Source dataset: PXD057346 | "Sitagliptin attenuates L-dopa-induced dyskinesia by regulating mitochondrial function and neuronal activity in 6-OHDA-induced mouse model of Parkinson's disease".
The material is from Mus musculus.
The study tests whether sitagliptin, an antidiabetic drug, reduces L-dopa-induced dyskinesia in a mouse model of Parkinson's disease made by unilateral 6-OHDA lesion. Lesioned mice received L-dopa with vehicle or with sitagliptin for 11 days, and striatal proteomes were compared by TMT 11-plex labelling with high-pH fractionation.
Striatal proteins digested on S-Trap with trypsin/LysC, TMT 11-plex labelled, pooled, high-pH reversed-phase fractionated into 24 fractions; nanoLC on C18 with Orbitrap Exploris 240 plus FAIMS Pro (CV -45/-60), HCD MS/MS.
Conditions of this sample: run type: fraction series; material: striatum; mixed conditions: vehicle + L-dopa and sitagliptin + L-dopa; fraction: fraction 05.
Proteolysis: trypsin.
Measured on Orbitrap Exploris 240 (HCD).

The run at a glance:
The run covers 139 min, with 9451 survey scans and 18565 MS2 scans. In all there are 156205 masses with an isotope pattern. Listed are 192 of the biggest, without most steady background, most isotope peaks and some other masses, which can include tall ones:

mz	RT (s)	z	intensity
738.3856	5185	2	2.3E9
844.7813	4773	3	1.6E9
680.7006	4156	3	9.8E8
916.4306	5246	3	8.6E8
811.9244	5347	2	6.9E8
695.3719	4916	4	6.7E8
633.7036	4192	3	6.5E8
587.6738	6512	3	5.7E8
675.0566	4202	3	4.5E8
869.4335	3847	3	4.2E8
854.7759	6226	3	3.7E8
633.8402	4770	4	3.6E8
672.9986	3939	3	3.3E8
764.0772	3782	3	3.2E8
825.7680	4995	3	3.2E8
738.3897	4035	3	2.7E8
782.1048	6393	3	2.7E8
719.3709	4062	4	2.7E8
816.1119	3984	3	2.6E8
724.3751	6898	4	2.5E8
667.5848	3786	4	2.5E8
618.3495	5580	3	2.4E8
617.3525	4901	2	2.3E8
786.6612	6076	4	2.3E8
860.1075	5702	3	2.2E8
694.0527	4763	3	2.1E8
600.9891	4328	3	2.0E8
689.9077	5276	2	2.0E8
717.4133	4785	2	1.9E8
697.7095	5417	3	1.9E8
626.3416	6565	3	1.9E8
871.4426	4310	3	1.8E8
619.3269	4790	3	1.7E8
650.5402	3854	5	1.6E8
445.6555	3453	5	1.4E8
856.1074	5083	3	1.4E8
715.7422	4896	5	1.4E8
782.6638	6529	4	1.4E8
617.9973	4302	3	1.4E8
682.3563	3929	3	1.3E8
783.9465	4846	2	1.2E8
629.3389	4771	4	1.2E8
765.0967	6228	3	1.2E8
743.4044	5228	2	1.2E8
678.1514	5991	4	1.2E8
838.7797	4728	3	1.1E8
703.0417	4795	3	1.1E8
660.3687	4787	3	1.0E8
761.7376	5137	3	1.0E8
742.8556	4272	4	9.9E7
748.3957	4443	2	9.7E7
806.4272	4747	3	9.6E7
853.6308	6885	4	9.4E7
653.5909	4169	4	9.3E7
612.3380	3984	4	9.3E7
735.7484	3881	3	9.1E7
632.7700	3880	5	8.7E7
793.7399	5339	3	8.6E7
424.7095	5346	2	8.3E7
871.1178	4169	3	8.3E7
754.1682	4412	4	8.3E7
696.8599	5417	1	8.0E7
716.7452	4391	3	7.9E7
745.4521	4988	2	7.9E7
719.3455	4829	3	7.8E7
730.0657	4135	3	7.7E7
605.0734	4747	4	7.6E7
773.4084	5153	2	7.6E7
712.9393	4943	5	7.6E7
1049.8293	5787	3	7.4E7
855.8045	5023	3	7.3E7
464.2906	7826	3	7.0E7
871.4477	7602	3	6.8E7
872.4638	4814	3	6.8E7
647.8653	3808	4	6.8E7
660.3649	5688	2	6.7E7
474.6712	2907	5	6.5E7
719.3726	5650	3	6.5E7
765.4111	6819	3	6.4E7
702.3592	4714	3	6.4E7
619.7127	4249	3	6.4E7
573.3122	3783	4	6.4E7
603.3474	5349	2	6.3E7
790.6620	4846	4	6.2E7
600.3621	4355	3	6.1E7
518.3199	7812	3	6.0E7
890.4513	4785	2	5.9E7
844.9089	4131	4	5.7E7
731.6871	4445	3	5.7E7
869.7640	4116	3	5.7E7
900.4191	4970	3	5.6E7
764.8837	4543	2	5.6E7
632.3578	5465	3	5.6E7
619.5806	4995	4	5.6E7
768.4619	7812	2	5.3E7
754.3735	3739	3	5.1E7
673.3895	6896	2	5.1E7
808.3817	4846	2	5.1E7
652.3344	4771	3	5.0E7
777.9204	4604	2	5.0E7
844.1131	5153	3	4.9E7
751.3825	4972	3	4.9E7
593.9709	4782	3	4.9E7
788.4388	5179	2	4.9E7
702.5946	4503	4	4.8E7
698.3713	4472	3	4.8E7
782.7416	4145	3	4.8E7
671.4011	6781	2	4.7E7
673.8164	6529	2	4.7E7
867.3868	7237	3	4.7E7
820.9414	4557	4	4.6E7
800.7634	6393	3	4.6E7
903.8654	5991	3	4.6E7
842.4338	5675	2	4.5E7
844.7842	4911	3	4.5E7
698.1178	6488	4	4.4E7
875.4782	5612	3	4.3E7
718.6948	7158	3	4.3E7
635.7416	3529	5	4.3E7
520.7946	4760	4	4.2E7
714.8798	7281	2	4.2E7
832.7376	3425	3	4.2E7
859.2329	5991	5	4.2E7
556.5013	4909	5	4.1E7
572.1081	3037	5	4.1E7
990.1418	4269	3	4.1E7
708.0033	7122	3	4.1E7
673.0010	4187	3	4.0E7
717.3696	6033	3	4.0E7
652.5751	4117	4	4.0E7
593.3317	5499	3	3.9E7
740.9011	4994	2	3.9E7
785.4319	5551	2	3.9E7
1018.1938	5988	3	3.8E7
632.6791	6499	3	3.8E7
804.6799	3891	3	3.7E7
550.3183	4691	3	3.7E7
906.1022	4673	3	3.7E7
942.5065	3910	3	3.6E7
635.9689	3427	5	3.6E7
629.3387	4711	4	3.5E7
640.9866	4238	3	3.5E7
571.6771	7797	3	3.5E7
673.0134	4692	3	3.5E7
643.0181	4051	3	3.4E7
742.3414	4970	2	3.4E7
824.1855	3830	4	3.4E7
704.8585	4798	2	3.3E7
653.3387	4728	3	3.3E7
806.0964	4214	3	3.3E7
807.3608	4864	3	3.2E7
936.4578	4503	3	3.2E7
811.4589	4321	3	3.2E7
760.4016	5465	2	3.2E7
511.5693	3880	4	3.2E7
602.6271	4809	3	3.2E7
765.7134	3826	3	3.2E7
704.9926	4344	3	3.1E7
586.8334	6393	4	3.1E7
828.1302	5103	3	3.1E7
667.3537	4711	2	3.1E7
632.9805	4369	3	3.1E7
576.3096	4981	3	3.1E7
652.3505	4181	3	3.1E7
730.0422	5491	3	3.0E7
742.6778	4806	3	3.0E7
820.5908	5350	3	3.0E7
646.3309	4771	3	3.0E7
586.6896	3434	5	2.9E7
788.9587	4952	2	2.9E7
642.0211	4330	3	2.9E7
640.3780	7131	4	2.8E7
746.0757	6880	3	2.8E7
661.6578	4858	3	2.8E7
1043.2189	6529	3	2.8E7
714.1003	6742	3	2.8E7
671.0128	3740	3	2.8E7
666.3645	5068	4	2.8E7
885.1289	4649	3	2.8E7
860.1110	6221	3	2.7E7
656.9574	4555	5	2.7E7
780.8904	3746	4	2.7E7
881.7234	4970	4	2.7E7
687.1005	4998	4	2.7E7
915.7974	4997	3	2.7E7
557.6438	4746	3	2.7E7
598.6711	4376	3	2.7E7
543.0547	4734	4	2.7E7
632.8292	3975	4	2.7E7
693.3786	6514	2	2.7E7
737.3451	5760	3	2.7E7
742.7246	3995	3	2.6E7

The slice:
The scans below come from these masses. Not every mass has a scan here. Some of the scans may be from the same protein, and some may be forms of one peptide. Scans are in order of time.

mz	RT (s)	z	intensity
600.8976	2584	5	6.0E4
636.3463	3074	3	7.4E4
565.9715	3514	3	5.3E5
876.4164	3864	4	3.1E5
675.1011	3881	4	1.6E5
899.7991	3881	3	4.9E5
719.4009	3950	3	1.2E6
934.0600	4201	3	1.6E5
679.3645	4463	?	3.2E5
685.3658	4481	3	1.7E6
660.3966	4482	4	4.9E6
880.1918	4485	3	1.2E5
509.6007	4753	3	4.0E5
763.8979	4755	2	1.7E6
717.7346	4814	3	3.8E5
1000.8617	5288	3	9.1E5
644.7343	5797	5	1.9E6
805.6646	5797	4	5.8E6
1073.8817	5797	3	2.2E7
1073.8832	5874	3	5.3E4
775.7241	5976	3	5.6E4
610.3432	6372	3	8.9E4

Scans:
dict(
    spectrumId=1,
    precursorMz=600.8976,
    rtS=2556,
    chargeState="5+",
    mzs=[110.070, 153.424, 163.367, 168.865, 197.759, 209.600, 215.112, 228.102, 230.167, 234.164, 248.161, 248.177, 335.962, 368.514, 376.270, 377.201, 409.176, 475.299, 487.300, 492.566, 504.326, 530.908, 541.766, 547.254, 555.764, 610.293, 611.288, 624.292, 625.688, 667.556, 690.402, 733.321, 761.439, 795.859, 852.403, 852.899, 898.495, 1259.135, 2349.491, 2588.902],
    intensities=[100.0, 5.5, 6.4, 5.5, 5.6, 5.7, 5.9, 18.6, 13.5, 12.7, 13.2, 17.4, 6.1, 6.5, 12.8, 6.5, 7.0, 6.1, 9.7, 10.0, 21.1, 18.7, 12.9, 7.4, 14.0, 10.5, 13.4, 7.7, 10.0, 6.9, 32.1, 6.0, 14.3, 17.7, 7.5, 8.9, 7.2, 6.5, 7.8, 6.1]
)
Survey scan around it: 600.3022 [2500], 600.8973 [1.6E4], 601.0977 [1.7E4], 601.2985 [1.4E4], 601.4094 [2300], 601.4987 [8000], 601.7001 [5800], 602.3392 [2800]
Matches:
* HK[TMT6plex]EENNEHLDDLQAAEHAWQK[TMT6plex] 99%
From: Ubiquitin carboxyl-terminal hydrolase 8 (Usp8, Q80U87)
Peak labels: 110.07 imm H | 230.17 cleaved tag | 248.16 b2 2+ | 376.27 y1 | 377.20 b4 2+ | 409.18 int AAEH | 487.30 y2-NH3 | 492.57 b10 3+ | 504.33 y2 | 530.91 b11 3+ | 547.25 b7-NH3 2+ | 555.76 b7 2+ | 611.29 b13 3+ | 624.29 b8 2+ | 690.40 y3 | 761.44 y4 | 795.86 b11 2+ | 852.40 b12 2+ | 852.90 b12 2+ 13C | 898.50 y5

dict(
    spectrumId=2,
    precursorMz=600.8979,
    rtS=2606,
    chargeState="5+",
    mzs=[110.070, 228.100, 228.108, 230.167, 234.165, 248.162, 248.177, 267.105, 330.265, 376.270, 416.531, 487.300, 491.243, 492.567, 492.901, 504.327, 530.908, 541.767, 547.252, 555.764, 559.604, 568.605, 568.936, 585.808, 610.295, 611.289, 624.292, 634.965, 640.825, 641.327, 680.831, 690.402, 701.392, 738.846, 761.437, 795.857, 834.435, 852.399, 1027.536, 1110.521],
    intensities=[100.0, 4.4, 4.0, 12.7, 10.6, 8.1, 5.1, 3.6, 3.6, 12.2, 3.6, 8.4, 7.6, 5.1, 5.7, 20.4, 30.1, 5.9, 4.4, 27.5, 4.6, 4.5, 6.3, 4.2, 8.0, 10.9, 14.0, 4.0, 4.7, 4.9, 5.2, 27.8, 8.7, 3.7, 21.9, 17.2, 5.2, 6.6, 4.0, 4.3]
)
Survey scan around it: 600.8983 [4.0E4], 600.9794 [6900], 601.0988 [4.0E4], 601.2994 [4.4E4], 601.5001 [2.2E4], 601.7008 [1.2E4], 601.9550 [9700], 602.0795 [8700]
The same precursor as scan 1. The peaks in common include that scan's b11 2+, b11 3+, b12 2+, b13 3+, y1, y2, y3 and y4.
Matches:
* HK[TMT6plex]EENNEHLDDLQAAEHAWQK[TMT6plex] 99%
From: Ubiquitin carboxyl-terminal hydrolase 8 (Usp8, Q80U87)
Peak labels: 110.07 imm H | 230.17 cleaved tag | 248.16 b2 2+ | 267.11 int EH | 376.27 y1 | 416.53 b8 3+ | 487.30 y2-NH3 | 491.24 b6 2+ | 492.57 b10 3+ | 492.90 b10 3+ 13C | 504.33 y2 | 530.91 b11 3+ | 547.25 b7-NH3 2+ | 555.76 b7 2+ | 568.61 b12 3+ | 568.94 b12 3+ 13C | 611.29 b13 3+ | 624.29 b8 2+ | 634.97 b14 3+ | 640.83 y9-NH3 2+ | 641.33 y9-NH3 2+ 13C | 680.83 b9 2+ | 690.40 y3 | 761.44 y4 | 795.86 b11 2+ | 852.40 b12 2+ | 1027.54 y6 | 1110.52 b7

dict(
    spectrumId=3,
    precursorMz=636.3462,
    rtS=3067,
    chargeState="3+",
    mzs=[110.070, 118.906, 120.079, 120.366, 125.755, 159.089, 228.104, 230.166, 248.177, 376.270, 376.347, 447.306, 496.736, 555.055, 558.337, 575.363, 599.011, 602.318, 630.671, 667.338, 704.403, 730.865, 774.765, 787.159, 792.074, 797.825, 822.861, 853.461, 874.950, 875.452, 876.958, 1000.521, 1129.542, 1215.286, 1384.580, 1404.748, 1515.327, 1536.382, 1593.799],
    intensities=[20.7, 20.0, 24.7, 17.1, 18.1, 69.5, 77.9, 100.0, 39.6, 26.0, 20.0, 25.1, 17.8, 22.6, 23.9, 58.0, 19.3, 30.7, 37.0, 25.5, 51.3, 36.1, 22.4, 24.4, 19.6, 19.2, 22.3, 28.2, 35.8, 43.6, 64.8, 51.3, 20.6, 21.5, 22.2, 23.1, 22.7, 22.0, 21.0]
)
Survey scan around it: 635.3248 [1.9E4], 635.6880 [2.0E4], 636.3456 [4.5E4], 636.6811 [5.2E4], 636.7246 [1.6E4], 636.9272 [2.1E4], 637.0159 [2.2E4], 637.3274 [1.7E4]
Matches:
* [TMT6plex]-INREQFWEQAK[TMT6plex] 90%
From: Drebrin (Dbn1, Q9QXS6)
Peak labels: 120.08 imm F | 159.09 imm W | 230.17 cleaved tag | 376.27 y1 | 447.31 y2 | 558.34 y3-NH3 | 575.36 y3 | 602.32 b7 2+ | 630.67 precursor-NH3 3+ | 704.40 y4 | 730.87 b9 2+ | 853.46 b5-NH3 | 1000.52 b6-NH3

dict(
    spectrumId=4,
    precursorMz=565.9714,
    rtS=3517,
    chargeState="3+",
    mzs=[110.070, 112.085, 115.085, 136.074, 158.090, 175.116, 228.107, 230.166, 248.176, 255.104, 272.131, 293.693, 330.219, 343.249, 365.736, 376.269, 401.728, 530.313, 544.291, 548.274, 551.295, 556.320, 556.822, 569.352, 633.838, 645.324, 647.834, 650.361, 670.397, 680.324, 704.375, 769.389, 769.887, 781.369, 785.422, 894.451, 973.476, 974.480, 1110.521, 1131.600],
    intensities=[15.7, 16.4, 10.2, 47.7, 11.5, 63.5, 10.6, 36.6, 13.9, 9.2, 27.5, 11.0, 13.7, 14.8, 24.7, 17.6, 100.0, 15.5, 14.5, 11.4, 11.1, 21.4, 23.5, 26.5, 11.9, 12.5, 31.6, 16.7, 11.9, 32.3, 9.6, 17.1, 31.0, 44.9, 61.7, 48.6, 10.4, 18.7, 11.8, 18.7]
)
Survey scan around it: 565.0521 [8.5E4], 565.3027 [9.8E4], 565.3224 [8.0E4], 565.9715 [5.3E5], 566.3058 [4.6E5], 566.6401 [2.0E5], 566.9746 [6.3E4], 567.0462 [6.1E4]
Matches:
* [TMT6plex]-LSRTDLTDYLNR 99%
From: Cytochrome b-c1 complex subunit 1, mitochondrial (Uqcrc1, Q9CZ13)
Peak labels: 112.09 imm R-NH3 | 136.07 imm Y | 158.09 y1-NH3 | 175.12 y1 | 230.17 cleaved tag | 272.13 y2-NH3 | 293.69 b3 2+ | 343.25 b1 | 401.73 b5 2+ | 548.27 y4-NH3 | 569.35 b3-NH3 | 647.83 b9 2+ | 670.40 b4-NH3 | 680.32 y5 | 704.38 b10 2+ | 781.37 y6 | 785.42 b5-NH3 | 894.45 y7 | 1110.52 y9 | 1131.60 b8

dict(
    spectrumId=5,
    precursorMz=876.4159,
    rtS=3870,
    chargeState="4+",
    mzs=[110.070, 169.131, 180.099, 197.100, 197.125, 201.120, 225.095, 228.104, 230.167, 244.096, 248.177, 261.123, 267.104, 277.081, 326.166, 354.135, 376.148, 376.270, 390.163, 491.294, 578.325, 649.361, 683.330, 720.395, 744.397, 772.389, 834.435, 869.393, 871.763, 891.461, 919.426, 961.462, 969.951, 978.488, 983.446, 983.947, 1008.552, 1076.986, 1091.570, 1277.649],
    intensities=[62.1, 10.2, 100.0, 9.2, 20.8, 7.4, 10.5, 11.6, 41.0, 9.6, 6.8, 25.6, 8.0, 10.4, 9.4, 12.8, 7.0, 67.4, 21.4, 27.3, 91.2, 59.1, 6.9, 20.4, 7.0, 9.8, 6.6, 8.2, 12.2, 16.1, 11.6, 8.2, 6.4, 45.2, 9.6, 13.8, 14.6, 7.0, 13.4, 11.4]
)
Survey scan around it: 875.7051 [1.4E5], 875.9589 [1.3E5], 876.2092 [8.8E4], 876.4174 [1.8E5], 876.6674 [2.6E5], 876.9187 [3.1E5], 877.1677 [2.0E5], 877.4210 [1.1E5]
Matches:
* LM[Oxidation]EVEQDQRITAEEAISHEWISGNAASDK[TMT6plex] 90%
From: CaM kinase-like vesicle-associated protein (Camkv, Q3UHL1)
Peak labels: 110.07 imm H | 197.10 int SH-CO | 197.13 b2-CH4SO | 201.12 int IS | 225.10 int SH | 230.17 cleaved tag | 261.12 b2 | 267.10 int HE | 277.08 int M[Oxidation]E | 326.17 b3-CH4SO | 354.14 int SHE | 376.15 int M[Oxidation]EV | 376.27 y1 | 390.16 b3 | 491.29 y2 | 578.33 y3 | 649.36 y4 | 720.40 y5 | 834.44 y6 | 891.46 y7 | 961.46 y8-NH3 | 978.49 y8 | 1091.57 y9 | 1277.65 y10

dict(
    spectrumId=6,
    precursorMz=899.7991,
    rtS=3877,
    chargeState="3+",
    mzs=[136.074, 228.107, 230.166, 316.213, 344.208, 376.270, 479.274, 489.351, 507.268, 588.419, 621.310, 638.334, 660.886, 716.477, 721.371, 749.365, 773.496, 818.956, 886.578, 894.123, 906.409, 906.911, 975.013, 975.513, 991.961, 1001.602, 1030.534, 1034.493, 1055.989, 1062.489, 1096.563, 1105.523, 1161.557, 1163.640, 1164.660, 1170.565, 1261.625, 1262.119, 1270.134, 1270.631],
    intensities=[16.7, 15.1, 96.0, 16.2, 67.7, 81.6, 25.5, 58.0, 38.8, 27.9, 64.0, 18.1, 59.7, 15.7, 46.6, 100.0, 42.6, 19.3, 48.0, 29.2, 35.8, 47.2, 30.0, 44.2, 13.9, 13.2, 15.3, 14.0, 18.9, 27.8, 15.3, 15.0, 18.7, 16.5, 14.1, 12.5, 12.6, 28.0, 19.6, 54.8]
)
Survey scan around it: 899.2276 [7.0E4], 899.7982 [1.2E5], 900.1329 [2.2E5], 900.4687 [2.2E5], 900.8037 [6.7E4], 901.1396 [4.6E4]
Matches:
* [TMT6plex]-NYNQPSEVTDRYDLGQVIK[TMT6plex] 99%
From: CaM kinase-like vesicle-associated protein (Camkv, Q3UHL1)
Peak labels: 136.07 imm Y | 230.17 cleaved tag | 316.21 a1 | 344.21 b1 | 376.27 y1 | 479.27 a2 | 489.35 y2 | 507.27 b2 | 588.42 y3 | 621.31 b3 | 660.89 y9 2+ | 716.48 y4 | 721.37 a4 | 749.37 b4 | 773.50 y5 | 886.58 y6 | 894.12 precursor-NH3 3+ | 906.41 b13 2+ | 906.91 b13 2+ 13C | 975.01 y15 2+ | 975.51 y15 2+ 13C | 1001.60 y7 | 1030.53 y16-NH3 2+ | 1034.49 a7 | 1062.49 b7 | 1161.56 b8 | 1164.66 y8

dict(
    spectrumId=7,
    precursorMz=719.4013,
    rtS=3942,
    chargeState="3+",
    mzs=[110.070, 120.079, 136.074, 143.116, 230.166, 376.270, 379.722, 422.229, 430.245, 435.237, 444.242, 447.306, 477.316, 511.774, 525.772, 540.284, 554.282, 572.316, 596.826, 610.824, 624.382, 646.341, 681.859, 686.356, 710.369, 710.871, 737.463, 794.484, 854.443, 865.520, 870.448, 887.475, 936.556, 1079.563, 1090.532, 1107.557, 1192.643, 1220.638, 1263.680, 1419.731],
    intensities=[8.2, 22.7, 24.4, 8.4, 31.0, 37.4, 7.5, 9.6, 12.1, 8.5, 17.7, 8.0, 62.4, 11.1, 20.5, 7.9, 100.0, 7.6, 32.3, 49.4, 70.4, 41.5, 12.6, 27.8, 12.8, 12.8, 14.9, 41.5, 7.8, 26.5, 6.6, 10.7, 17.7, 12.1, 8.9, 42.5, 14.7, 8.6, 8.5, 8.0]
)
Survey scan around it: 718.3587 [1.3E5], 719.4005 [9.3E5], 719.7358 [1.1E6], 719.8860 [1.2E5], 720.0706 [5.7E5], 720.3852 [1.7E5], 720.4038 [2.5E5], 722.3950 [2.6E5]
Matches:
* [TMT6plex]-RANNTTYGLAAGLFTK[TMT6plex] 99%
From: Aldehyde dehydrogenase 1A1 (Aldh1a1, P24549)
Peak labels: 120.08 imm F | 136.07 imm Y | 230.17 cleaved tag | 376.27 y1 | 435.24 b6-H2O 2+ | 444.24 b6 2+ | 477.32 y2 | 525.77 b7 2+ | 554.28 b8 2+ | 610.82 b9 2+ | 624.38 y3 | 646.34 b10 2+ | 681.86 b11 2+ | 710.37 b12 2+ | 710.87 b12 2+ 13C | 737.46 y4 | 794.48 y5 | 865.52 y6 | 870.45 b6-NH3 | 887.48 b6 | 936.56 y7 | 1079.56 a8 | 1090.53 b8-NH3 | 1107.56 b8 | 1192.64 a9 | 1220.64 b9 | 1419.73 b12

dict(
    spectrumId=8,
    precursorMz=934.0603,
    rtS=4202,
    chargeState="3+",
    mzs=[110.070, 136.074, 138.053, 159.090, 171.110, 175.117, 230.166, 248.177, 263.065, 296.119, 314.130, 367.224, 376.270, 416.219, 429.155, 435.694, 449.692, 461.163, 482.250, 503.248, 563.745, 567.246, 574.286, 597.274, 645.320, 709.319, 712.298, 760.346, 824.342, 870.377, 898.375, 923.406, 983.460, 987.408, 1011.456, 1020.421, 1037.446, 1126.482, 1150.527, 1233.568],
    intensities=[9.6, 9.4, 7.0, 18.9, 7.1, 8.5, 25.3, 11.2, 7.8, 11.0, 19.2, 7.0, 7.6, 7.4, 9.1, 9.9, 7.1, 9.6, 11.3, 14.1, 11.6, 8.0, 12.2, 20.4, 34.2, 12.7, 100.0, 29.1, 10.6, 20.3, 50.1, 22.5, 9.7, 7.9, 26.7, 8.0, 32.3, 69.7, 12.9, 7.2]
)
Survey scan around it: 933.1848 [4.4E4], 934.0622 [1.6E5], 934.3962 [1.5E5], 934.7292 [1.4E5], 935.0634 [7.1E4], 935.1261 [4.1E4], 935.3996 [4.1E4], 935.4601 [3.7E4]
Matches: unknown

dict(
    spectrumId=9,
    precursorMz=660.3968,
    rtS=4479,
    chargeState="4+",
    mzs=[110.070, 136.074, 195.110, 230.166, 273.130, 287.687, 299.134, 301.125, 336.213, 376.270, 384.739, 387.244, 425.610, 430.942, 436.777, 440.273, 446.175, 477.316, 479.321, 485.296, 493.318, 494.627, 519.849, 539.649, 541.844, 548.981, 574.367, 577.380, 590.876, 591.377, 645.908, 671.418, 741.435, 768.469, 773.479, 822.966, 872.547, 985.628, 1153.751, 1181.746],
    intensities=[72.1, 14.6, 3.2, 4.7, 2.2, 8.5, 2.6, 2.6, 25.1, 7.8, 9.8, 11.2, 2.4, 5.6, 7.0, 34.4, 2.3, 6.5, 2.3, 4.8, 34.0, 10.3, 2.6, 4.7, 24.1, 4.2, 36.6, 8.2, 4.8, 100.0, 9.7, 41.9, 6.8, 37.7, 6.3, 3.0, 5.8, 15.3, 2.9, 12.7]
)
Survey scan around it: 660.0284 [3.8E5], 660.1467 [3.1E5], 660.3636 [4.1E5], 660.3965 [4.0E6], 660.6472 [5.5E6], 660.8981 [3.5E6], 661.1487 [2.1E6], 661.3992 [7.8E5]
Matches:
* [TMT6plex]-K[TMT6plex]ADVIPVHYYLIPPPTK[TMT6plex] 99%
From: a variant or close relative of Tripeptidyl-peptidase 2 (Tpp2, Q64514)
Peak labels: 110.07 imm H | 136.07 imm Y | 195.11 int PP | 230.17 cleaved tag | 273.13 int HY-CO | 287.69 y3 2+ | 301.13 int HY | 336.21 y4 2+ | 376.27 y1 | 384.74 y5 2+ | 387.24 b3 2+ | 436.78 b4 2+ | 440.27 b8 3+ | 477.32 y2 | 493.32 b5 2+ | 494.63 b9 3+ | 541.84 b6 2+ | 548.98 b10 3+ | 574.37 y3 | 591.38 b7 2+ | 671.42 y4 | 741.44 b9 2+ | 768.47 y5 | 773.48 b3 | 822.97 b10 2+ | 872.55 b4 | 985.63 b5 | 1153.75 a7 | 1181.75 b7

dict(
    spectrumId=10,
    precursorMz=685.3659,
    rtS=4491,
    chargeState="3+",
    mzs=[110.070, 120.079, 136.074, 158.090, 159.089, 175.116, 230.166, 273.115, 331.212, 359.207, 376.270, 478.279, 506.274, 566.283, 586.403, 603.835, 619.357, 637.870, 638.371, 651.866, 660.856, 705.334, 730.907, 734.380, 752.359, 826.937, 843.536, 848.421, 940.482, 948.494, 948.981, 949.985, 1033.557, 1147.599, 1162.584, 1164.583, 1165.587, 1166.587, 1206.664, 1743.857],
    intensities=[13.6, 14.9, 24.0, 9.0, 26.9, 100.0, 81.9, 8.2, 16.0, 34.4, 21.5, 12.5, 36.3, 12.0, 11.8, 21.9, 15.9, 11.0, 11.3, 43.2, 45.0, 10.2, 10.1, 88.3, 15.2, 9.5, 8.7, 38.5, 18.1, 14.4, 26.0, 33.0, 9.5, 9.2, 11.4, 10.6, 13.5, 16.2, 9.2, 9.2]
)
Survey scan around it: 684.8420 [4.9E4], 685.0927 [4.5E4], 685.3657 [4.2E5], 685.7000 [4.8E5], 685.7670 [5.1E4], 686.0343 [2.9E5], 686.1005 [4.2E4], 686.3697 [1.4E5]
Matches:
* [TMT6plex]-EFIDNPK[TMT6plex]WYIDR 99%
From: Mitochondrial chaperone BCS1 (Bcs1l, Q9CZP5)
Peak labels: 120.08 imm F | 136.07 imm Y | 158.09 y1-NH3 | 159.09 imm W | 175.12 y1 | 230.17 cleaved tag | 273.12 y2-NH3 | 331.21 a1 | 359.21 b1 | 478.28 a2 | 506.27 b2 | 566.28 y4 | 603.84 y7 2+ | 619.36 b3 | 651.87 b7 2+ | 660.86 y8 2+ | 734.38 b4 | 752.36 y5 | 848.42 b5 | 940.48 b11 2+ | 1206.66 y7

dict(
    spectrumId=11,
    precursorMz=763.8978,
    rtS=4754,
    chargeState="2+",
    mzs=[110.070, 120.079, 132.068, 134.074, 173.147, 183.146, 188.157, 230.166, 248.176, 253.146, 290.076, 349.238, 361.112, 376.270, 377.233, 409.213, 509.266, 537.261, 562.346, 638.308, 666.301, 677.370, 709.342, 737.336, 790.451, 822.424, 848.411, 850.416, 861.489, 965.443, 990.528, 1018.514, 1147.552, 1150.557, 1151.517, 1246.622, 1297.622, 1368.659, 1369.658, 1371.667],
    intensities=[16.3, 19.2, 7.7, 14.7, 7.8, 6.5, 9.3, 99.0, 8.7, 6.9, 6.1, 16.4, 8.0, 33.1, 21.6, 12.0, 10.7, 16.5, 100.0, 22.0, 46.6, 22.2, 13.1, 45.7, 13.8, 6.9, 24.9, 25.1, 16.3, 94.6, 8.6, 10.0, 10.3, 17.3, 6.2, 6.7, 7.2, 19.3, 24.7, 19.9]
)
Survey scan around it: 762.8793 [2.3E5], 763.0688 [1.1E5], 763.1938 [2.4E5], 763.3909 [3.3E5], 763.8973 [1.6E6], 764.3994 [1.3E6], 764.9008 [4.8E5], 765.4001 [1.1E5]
Matches:
* [TMT6plex]-FC[Carbamidomethyl]EALDWK[TMT6plex] 99%
From: Adhesion G protein-coupled receptor L2 (Adgrl2, Q8JZZ7)
Peak labels: 120.08 imm F | 230.17 cleaved tag | 290.08 int C[Carbamidomethyl]E | 349.24 a1 | 361.11 int C[Carbamidomethyl]EA | 376.27 y1 | 377.23 b1 | 509.27 a2 | 537.26 b2 | 562.35 y2 | 638.31 a3 | 666.30 b3 | 677.37 y3 | 709.34 a4 | 737.34 b4 | 790.45 y4 | 822.42 a5 | 850.42 b5 | 861.49 y5 | 965.44 b6 | 990.53 y6 | 1150.56 y7 | 1151.52 b7

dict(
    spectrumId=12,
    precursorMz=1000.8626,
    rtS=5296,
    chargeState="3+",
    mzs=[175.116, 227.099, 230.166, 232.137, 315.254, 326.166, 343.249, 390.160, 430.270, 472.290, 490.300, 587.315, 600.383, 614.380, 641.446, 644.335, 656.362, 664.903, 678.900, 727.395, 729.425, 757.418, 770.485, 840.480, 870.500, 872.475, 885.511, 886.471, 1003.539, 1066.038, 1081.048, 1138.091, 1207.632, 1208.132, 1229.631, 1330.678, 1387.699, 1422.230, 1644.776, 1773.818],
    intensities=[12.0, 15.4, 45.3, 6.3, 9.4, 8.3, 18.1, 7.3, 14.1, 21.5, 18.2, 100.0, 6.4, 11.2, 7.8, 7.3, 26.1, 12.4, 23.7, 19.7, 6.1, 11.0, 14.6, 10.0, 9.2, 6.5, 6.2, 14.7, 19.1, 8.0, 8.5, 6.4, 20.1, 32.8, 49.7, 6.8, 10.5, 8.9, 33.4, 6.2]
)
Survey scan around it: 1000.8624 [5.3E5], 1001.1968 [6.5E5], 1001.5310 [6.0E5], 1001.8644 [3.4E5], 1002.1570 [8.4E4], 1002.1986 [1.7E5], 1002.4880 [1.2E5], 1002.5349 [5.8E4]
Matches:
* [TMT6plex]-LEN[Deamidated]GLIK[TMT6plex]EPC[Carbamidomethyl]GTPEYLAPEVVGR 99%
From: CaM kinase-like vesicle-associated protein (Camkv, Q3UHL1)
Peak labels: 175.12 y1 | 227.10 int EP | 230.17 cleaved tag | 232.14 y2 | 315.25 a1 | 326.17 int PEV | 343.25 b1 | 390.16 int PEY | 430.27 y4 | 472.29 b2 | 587.32 b3 | 600.38 int IK[TMT6plex]E | 614.38 b7 2+ | 641.45 int GLIK[TMT6plex] | 644.34 b4 | 656.36 y6 | 678.90 b8 2+ | 727.40 y7 | 729.43 a5 | 757.42 b5 | 840.48 y8 | 870.50 b6 | 886.47 b12 2+ | 1003.54 y9 | 1066.04 y17 2+ | 1081.05 b15 2+ | 1207.63 y20 2+ | 1208.13 y20 2+ 13C | 1229.63 y11 | 1330.68 y12 | 1387.70 y13 | 1644.78 y15 | 1773.82 y16

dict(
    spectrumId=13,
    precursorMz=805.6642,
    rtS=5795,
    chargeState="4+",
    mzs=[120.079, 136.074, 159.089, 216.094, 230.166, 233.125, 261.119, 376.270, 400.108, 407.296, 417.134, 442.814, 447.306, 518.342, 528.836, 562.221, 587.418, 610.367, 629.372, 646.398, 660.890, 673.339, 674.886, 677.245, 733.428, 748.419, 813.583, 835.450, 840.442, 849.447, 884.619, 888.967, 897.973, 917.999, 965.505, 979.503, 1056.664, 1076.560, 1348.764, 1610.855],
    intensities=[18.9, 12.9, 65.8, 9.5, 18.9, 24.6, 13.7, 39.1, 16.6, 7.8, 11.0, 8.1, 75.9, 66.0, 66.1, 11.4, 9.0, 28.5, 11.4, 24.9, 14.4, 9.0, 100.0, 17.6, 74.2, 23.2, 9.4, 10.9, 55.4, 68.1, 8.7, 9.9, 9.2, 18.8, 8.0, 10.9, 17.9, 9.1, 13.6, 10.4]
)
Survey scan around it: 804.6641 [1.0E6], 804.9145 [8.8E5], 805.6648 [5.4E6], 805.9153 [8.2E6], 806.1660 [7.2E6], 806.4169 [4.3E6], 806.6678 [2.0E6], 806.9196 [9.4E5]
Matches:
* [TMT6plex]-K[TMT6plex]ILAGDYEFDSPYWDDISQAAK[TMT6plex] 99%
From: CaM kinase-like vesicle-associated protein (Camkv, Q3UHL1)
Peak labels: 120.08 imm F | 136.07 imm Y | 159.09 imm W | 216.09 int SQ | 230.17 cleaved tag | 233.13 int PY-CO | 261.12 int PY | 376.27 y1 | 407.30 b3 2+ | 417.13 int WDD | 442.81 b4 2+ | 447.31 y2 | 518.34 y3 | 528.84 b6 2+ | 562.22 int PYWD | 587.42 b1 | 610.37 b7 2+ | 629.37 y4-NH3 | 646.40 y4 | 674.89 b8 2+ | 677.25 int PYWDD | 733.43 y5 | 748.42 b9 2+ | 813.58 b3 | 840.44 b11-H2O 2+ | 849.45 b11 2+ | 884.62 b4 | 888.97 b12-H2O 2+ | 897.97 b12 2+ | 979.50 b13 2+ | 1056.66 b6 | 1076.56 y8 | 1348.76 b8 | 1610.86 b10

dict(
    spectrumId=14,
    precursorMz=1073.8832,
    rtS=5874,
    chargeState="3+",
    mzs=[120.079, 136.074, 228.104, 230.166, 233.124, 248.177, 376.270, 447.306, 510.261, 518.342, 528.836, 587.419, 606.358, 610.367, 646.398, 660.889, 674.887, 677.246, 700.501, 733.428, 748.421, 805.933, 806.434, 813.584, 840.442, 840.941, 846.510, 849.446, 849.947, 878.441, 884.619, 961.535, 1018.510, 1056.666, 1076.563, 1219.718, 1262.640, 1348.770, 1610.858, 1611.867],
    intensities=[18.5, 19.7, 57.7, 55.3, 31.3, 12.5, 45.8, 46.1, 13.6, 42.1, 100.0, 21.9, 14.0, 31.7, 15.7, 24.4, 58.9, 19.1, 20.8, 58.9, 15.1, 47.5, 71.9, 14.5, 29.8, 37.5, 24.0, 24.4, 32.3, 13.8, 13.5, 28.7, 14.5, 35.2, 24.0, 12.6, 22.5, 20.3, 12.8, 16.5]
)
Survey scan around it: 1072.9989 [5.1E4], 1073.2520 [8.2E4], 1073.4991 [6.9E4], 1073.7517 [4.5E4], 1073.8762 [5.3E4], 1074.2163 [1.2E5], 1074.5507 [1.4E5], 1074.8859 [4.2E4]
The same neutral mass as scan 13, at another charge. The peaks in common include scan 13's b10, b11 2+, y1, y2, y3, y4, y5 and y8.
Matches:
* [TMT6plex]-K[TMT6plex]ILAGDYEFDSPYWDDISQAAK[TMT6plex] 99%
From: CaM kinase-like vesicle-associated protein (Camkv, Q3UHL1)
Peak labels: 120.08 imm F | 136.07 imm Y | 230.17 cleaved tag | 376.27 y1 | 447.31 y2 | 518.34 y3 | 528.84 b6 2+ | 587.42 b1 | 610.37 b7 2+ | 646.40 y4 | 674.89 b8 2+ | 677.25 int PYWDD | 700.50 b2 | 733.43 y5 | 748.42 b9 2+ | 805.93 b10 2+ | 806.43 b10 2+ 13C | 813.58 b3 | 840.44 b11-H2O 2+ | 840.94 b11-NH3 2+ | 846.51 y6 | 849.45 b11 2+ | 849.95 b11 2+ 13C | 884.62 b4 | 961.54 y7 | 1056.67 b6 | 1076.56 y8 | 1219.72 b7 | 1262.64 y9 | 1348.77 b8 | 1610.86 b10 | 1611.87 b10 13C

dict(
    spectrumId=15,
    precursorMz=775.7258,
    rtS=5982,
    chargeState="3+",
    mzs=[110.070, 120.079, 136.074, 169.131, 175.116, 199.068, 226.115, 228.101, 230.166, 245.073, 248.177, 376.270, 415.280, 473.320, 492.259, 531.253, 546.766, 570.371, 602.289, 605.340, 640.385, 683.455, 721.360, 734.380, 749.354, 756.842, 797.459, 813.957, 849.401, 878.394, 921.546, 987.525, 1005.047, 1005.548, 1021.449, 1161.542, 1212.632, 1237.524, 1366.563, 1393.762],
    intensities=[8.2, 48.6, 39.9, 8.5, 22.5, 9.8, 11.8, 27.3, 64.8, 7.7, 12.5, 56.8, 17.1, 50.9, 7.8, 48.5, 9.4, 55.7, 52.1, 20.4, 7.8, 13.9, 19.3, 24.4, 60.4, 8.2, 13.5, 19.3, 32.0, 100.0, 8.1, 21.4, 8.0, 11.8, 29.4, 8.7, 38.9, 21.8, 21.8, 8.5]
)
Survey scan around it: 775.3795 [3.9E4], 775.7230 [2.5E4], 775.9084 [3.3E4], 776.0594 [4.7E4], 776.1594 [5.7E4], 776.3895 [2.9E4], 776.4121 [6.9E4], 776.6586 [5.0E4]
Matches:
* [TMT6plex]-DFLEDGDTDEYLLPPK[TMT6plex] 99%
From: tRNA (cytosine(38)-C(5))-methyltransferase (Trdmt1, O55055)
Peak labels: 120.08 imm F | 136.07 imm Y | 230.17 cleaved tag | 376.27 y1 | 473.32 y2 | 492.26 b2 | 570.37 y3 | 605.34 b3 | 683.46 y4 | 734.38 b4 | 849.40 b5 | 1021.45 b7 | 1237.52 b9 | 1366.56 b10

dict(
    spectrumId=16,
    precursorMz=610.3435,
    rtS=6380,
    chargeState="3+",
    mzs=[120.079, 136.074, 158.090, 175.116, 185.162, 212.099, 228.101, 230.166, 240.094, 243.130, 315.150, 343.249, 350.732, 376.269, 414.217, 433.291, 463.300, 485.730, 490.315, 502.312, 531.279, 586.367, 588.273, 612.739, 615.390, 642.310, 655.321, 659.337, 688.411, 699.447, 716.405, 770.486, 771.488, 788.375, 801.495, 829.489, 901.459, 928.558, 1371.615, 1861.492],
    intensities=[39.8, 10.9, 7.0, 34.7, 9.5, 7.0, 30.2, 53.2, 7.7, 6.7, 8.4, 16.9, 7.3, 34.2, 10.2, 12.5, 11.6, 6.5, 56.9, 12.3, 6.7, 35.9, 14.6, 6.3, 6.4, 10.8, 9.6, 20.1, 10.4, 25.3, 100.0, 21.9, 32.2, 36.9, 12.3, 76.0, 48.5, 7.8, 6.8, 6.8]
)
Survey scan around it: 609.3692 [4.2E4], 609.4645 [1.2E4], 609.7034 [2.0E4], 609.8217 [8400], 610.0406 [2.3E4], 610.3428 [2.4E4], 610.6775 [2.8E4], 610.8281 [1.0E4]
Matches:
* [TMT6plex]-LFPELVLEQQLDR 99%
From: Protocadherin gamma-C5 (Pcdhgc5, Q91XW9)
Peak labels: 120.08 imm F | 158.09 y1-NH3 | 175.12 y1 | 230.17 cleaved tag | 243.13 int EL | 343.25 b1 | 490.32 b2 | 531.28 y4 | 642.31 y5-NH3 | 659.34 y5 | 688.41 a4 | 716.41 b4 | 788.38 y6 | 801.50 a5 | 829.49 b5 | 901.46 y7 | 928.56 b6

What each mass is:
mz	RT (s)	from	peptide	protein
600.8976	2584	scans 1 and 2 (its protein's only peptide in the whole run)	HK[TMT6plex]EENNEHLDDLQAAEHAWQK[TMT6plex]	Usp8 (rests on one peptide)
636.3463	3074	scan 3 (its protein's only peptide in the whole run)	[TMT6plex]-INREQFWEQAK[TMT6plex]	Dbn1 (rests on one peptide)
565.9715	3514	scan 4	[TMT6plex]-LSRTDLTDYLNR	Uqcrc1
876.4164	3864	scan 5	LM[Oxidation]EVEQDQRITAEEAISHEWISGNAASDK[TMT6plex]	Camkv
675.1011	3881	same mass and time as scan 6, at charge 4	[TMT6plex]-NYNQPSEVTDRYDLGQVIK[TMT6plex]	Camkv
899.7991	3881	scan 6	[TMT6plex]-NYNQPSEVTDRYDLGQVIK[TMT6plex]	Camkv
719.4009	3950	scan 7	[TMT6plex]-RANNTTYGLAAGLFTK[TMT6plex]	Aldh1a1
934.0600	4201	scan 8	unlabelled	-
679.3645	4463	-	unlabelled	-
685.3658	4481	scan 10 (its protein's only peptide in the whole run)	[TMT6plex]-EFIDNPK[TMT6plex]WYIDR	Bcs1l (rests on one peptide)
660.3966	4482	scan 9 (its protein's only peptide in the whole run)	[TMT6plex]-K[TMT6plex]ADVIPVHYYLIPPPTK[TMT6plex]	a variant or close relative of Tpp2 (rests on one peptide)
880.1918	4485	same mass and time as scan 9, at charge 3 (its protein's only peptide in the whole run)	[TMT6plex]-K[TMT6plex]ADVIPVHYYLIPPPTK[TMT6plex]	a variant or close relative of Tpp2 (rests on one peptide)
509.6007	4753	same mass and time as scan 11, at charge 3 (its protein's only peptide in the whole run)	[TMT6plex]-FC[Carbamidomethyl]EALDWK[TMT6plex]	Adgrl2 (rests on one peptide)
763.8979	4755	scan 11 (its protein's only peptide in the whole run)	[TMT6plex]-FC[Carbamidomethyl]EALDWK[TMT6plex]	Adgrl2 (rests on one peptide)
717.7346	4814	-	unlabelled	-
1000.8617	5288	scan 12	[TMT6plex]-LEN[Deamidated]GLIK[TMT6plex]EPC[Carbamidomethyl]GTPEYLAPEVVGR	Camkv
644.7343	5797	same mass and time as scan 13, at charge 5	[TMT6plex]-K[TMT6plex]ILAGDYEFDSPYWDDISQAAK[TMT6plex]	Camkv
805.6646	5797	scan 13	[TMT6plex]-K[TMT6plex]ILAGDYEFDSPYWDDISQAAK[TMT6plex]	Camkv
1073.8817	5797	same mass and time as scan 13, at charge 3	[TMT6plex]-K[TMT6plex]ILAGDYEFDSPYWDDISQAAK[TMT6plex]	Camkv
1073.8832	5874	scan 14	[TMT6plex]-K[TMT6plex]ILAGDYEFDSPYWDDISQAAK[TMT6plex]	Camkv
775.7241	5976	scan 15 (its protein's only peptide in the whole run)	[TMT6plex]-DFLEDGDTDEYLLPPK[TMT6plex]	Trdmt1 (rests on one peptide)
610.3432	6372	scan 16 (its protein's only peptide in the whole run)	[TMT6plex]-LFPELVLEQQLDR	Pcdhgc5 (rests on one peptide)

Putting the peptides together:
- Scans 5, 6, 12, 13 and 14: 4 peptides of CaM kinase-like vesicle-associated protein (Camkv, Q3UHL1). These scans cover residues 13-31, 172-194, 239-260 and 266-294 of its 512 residues.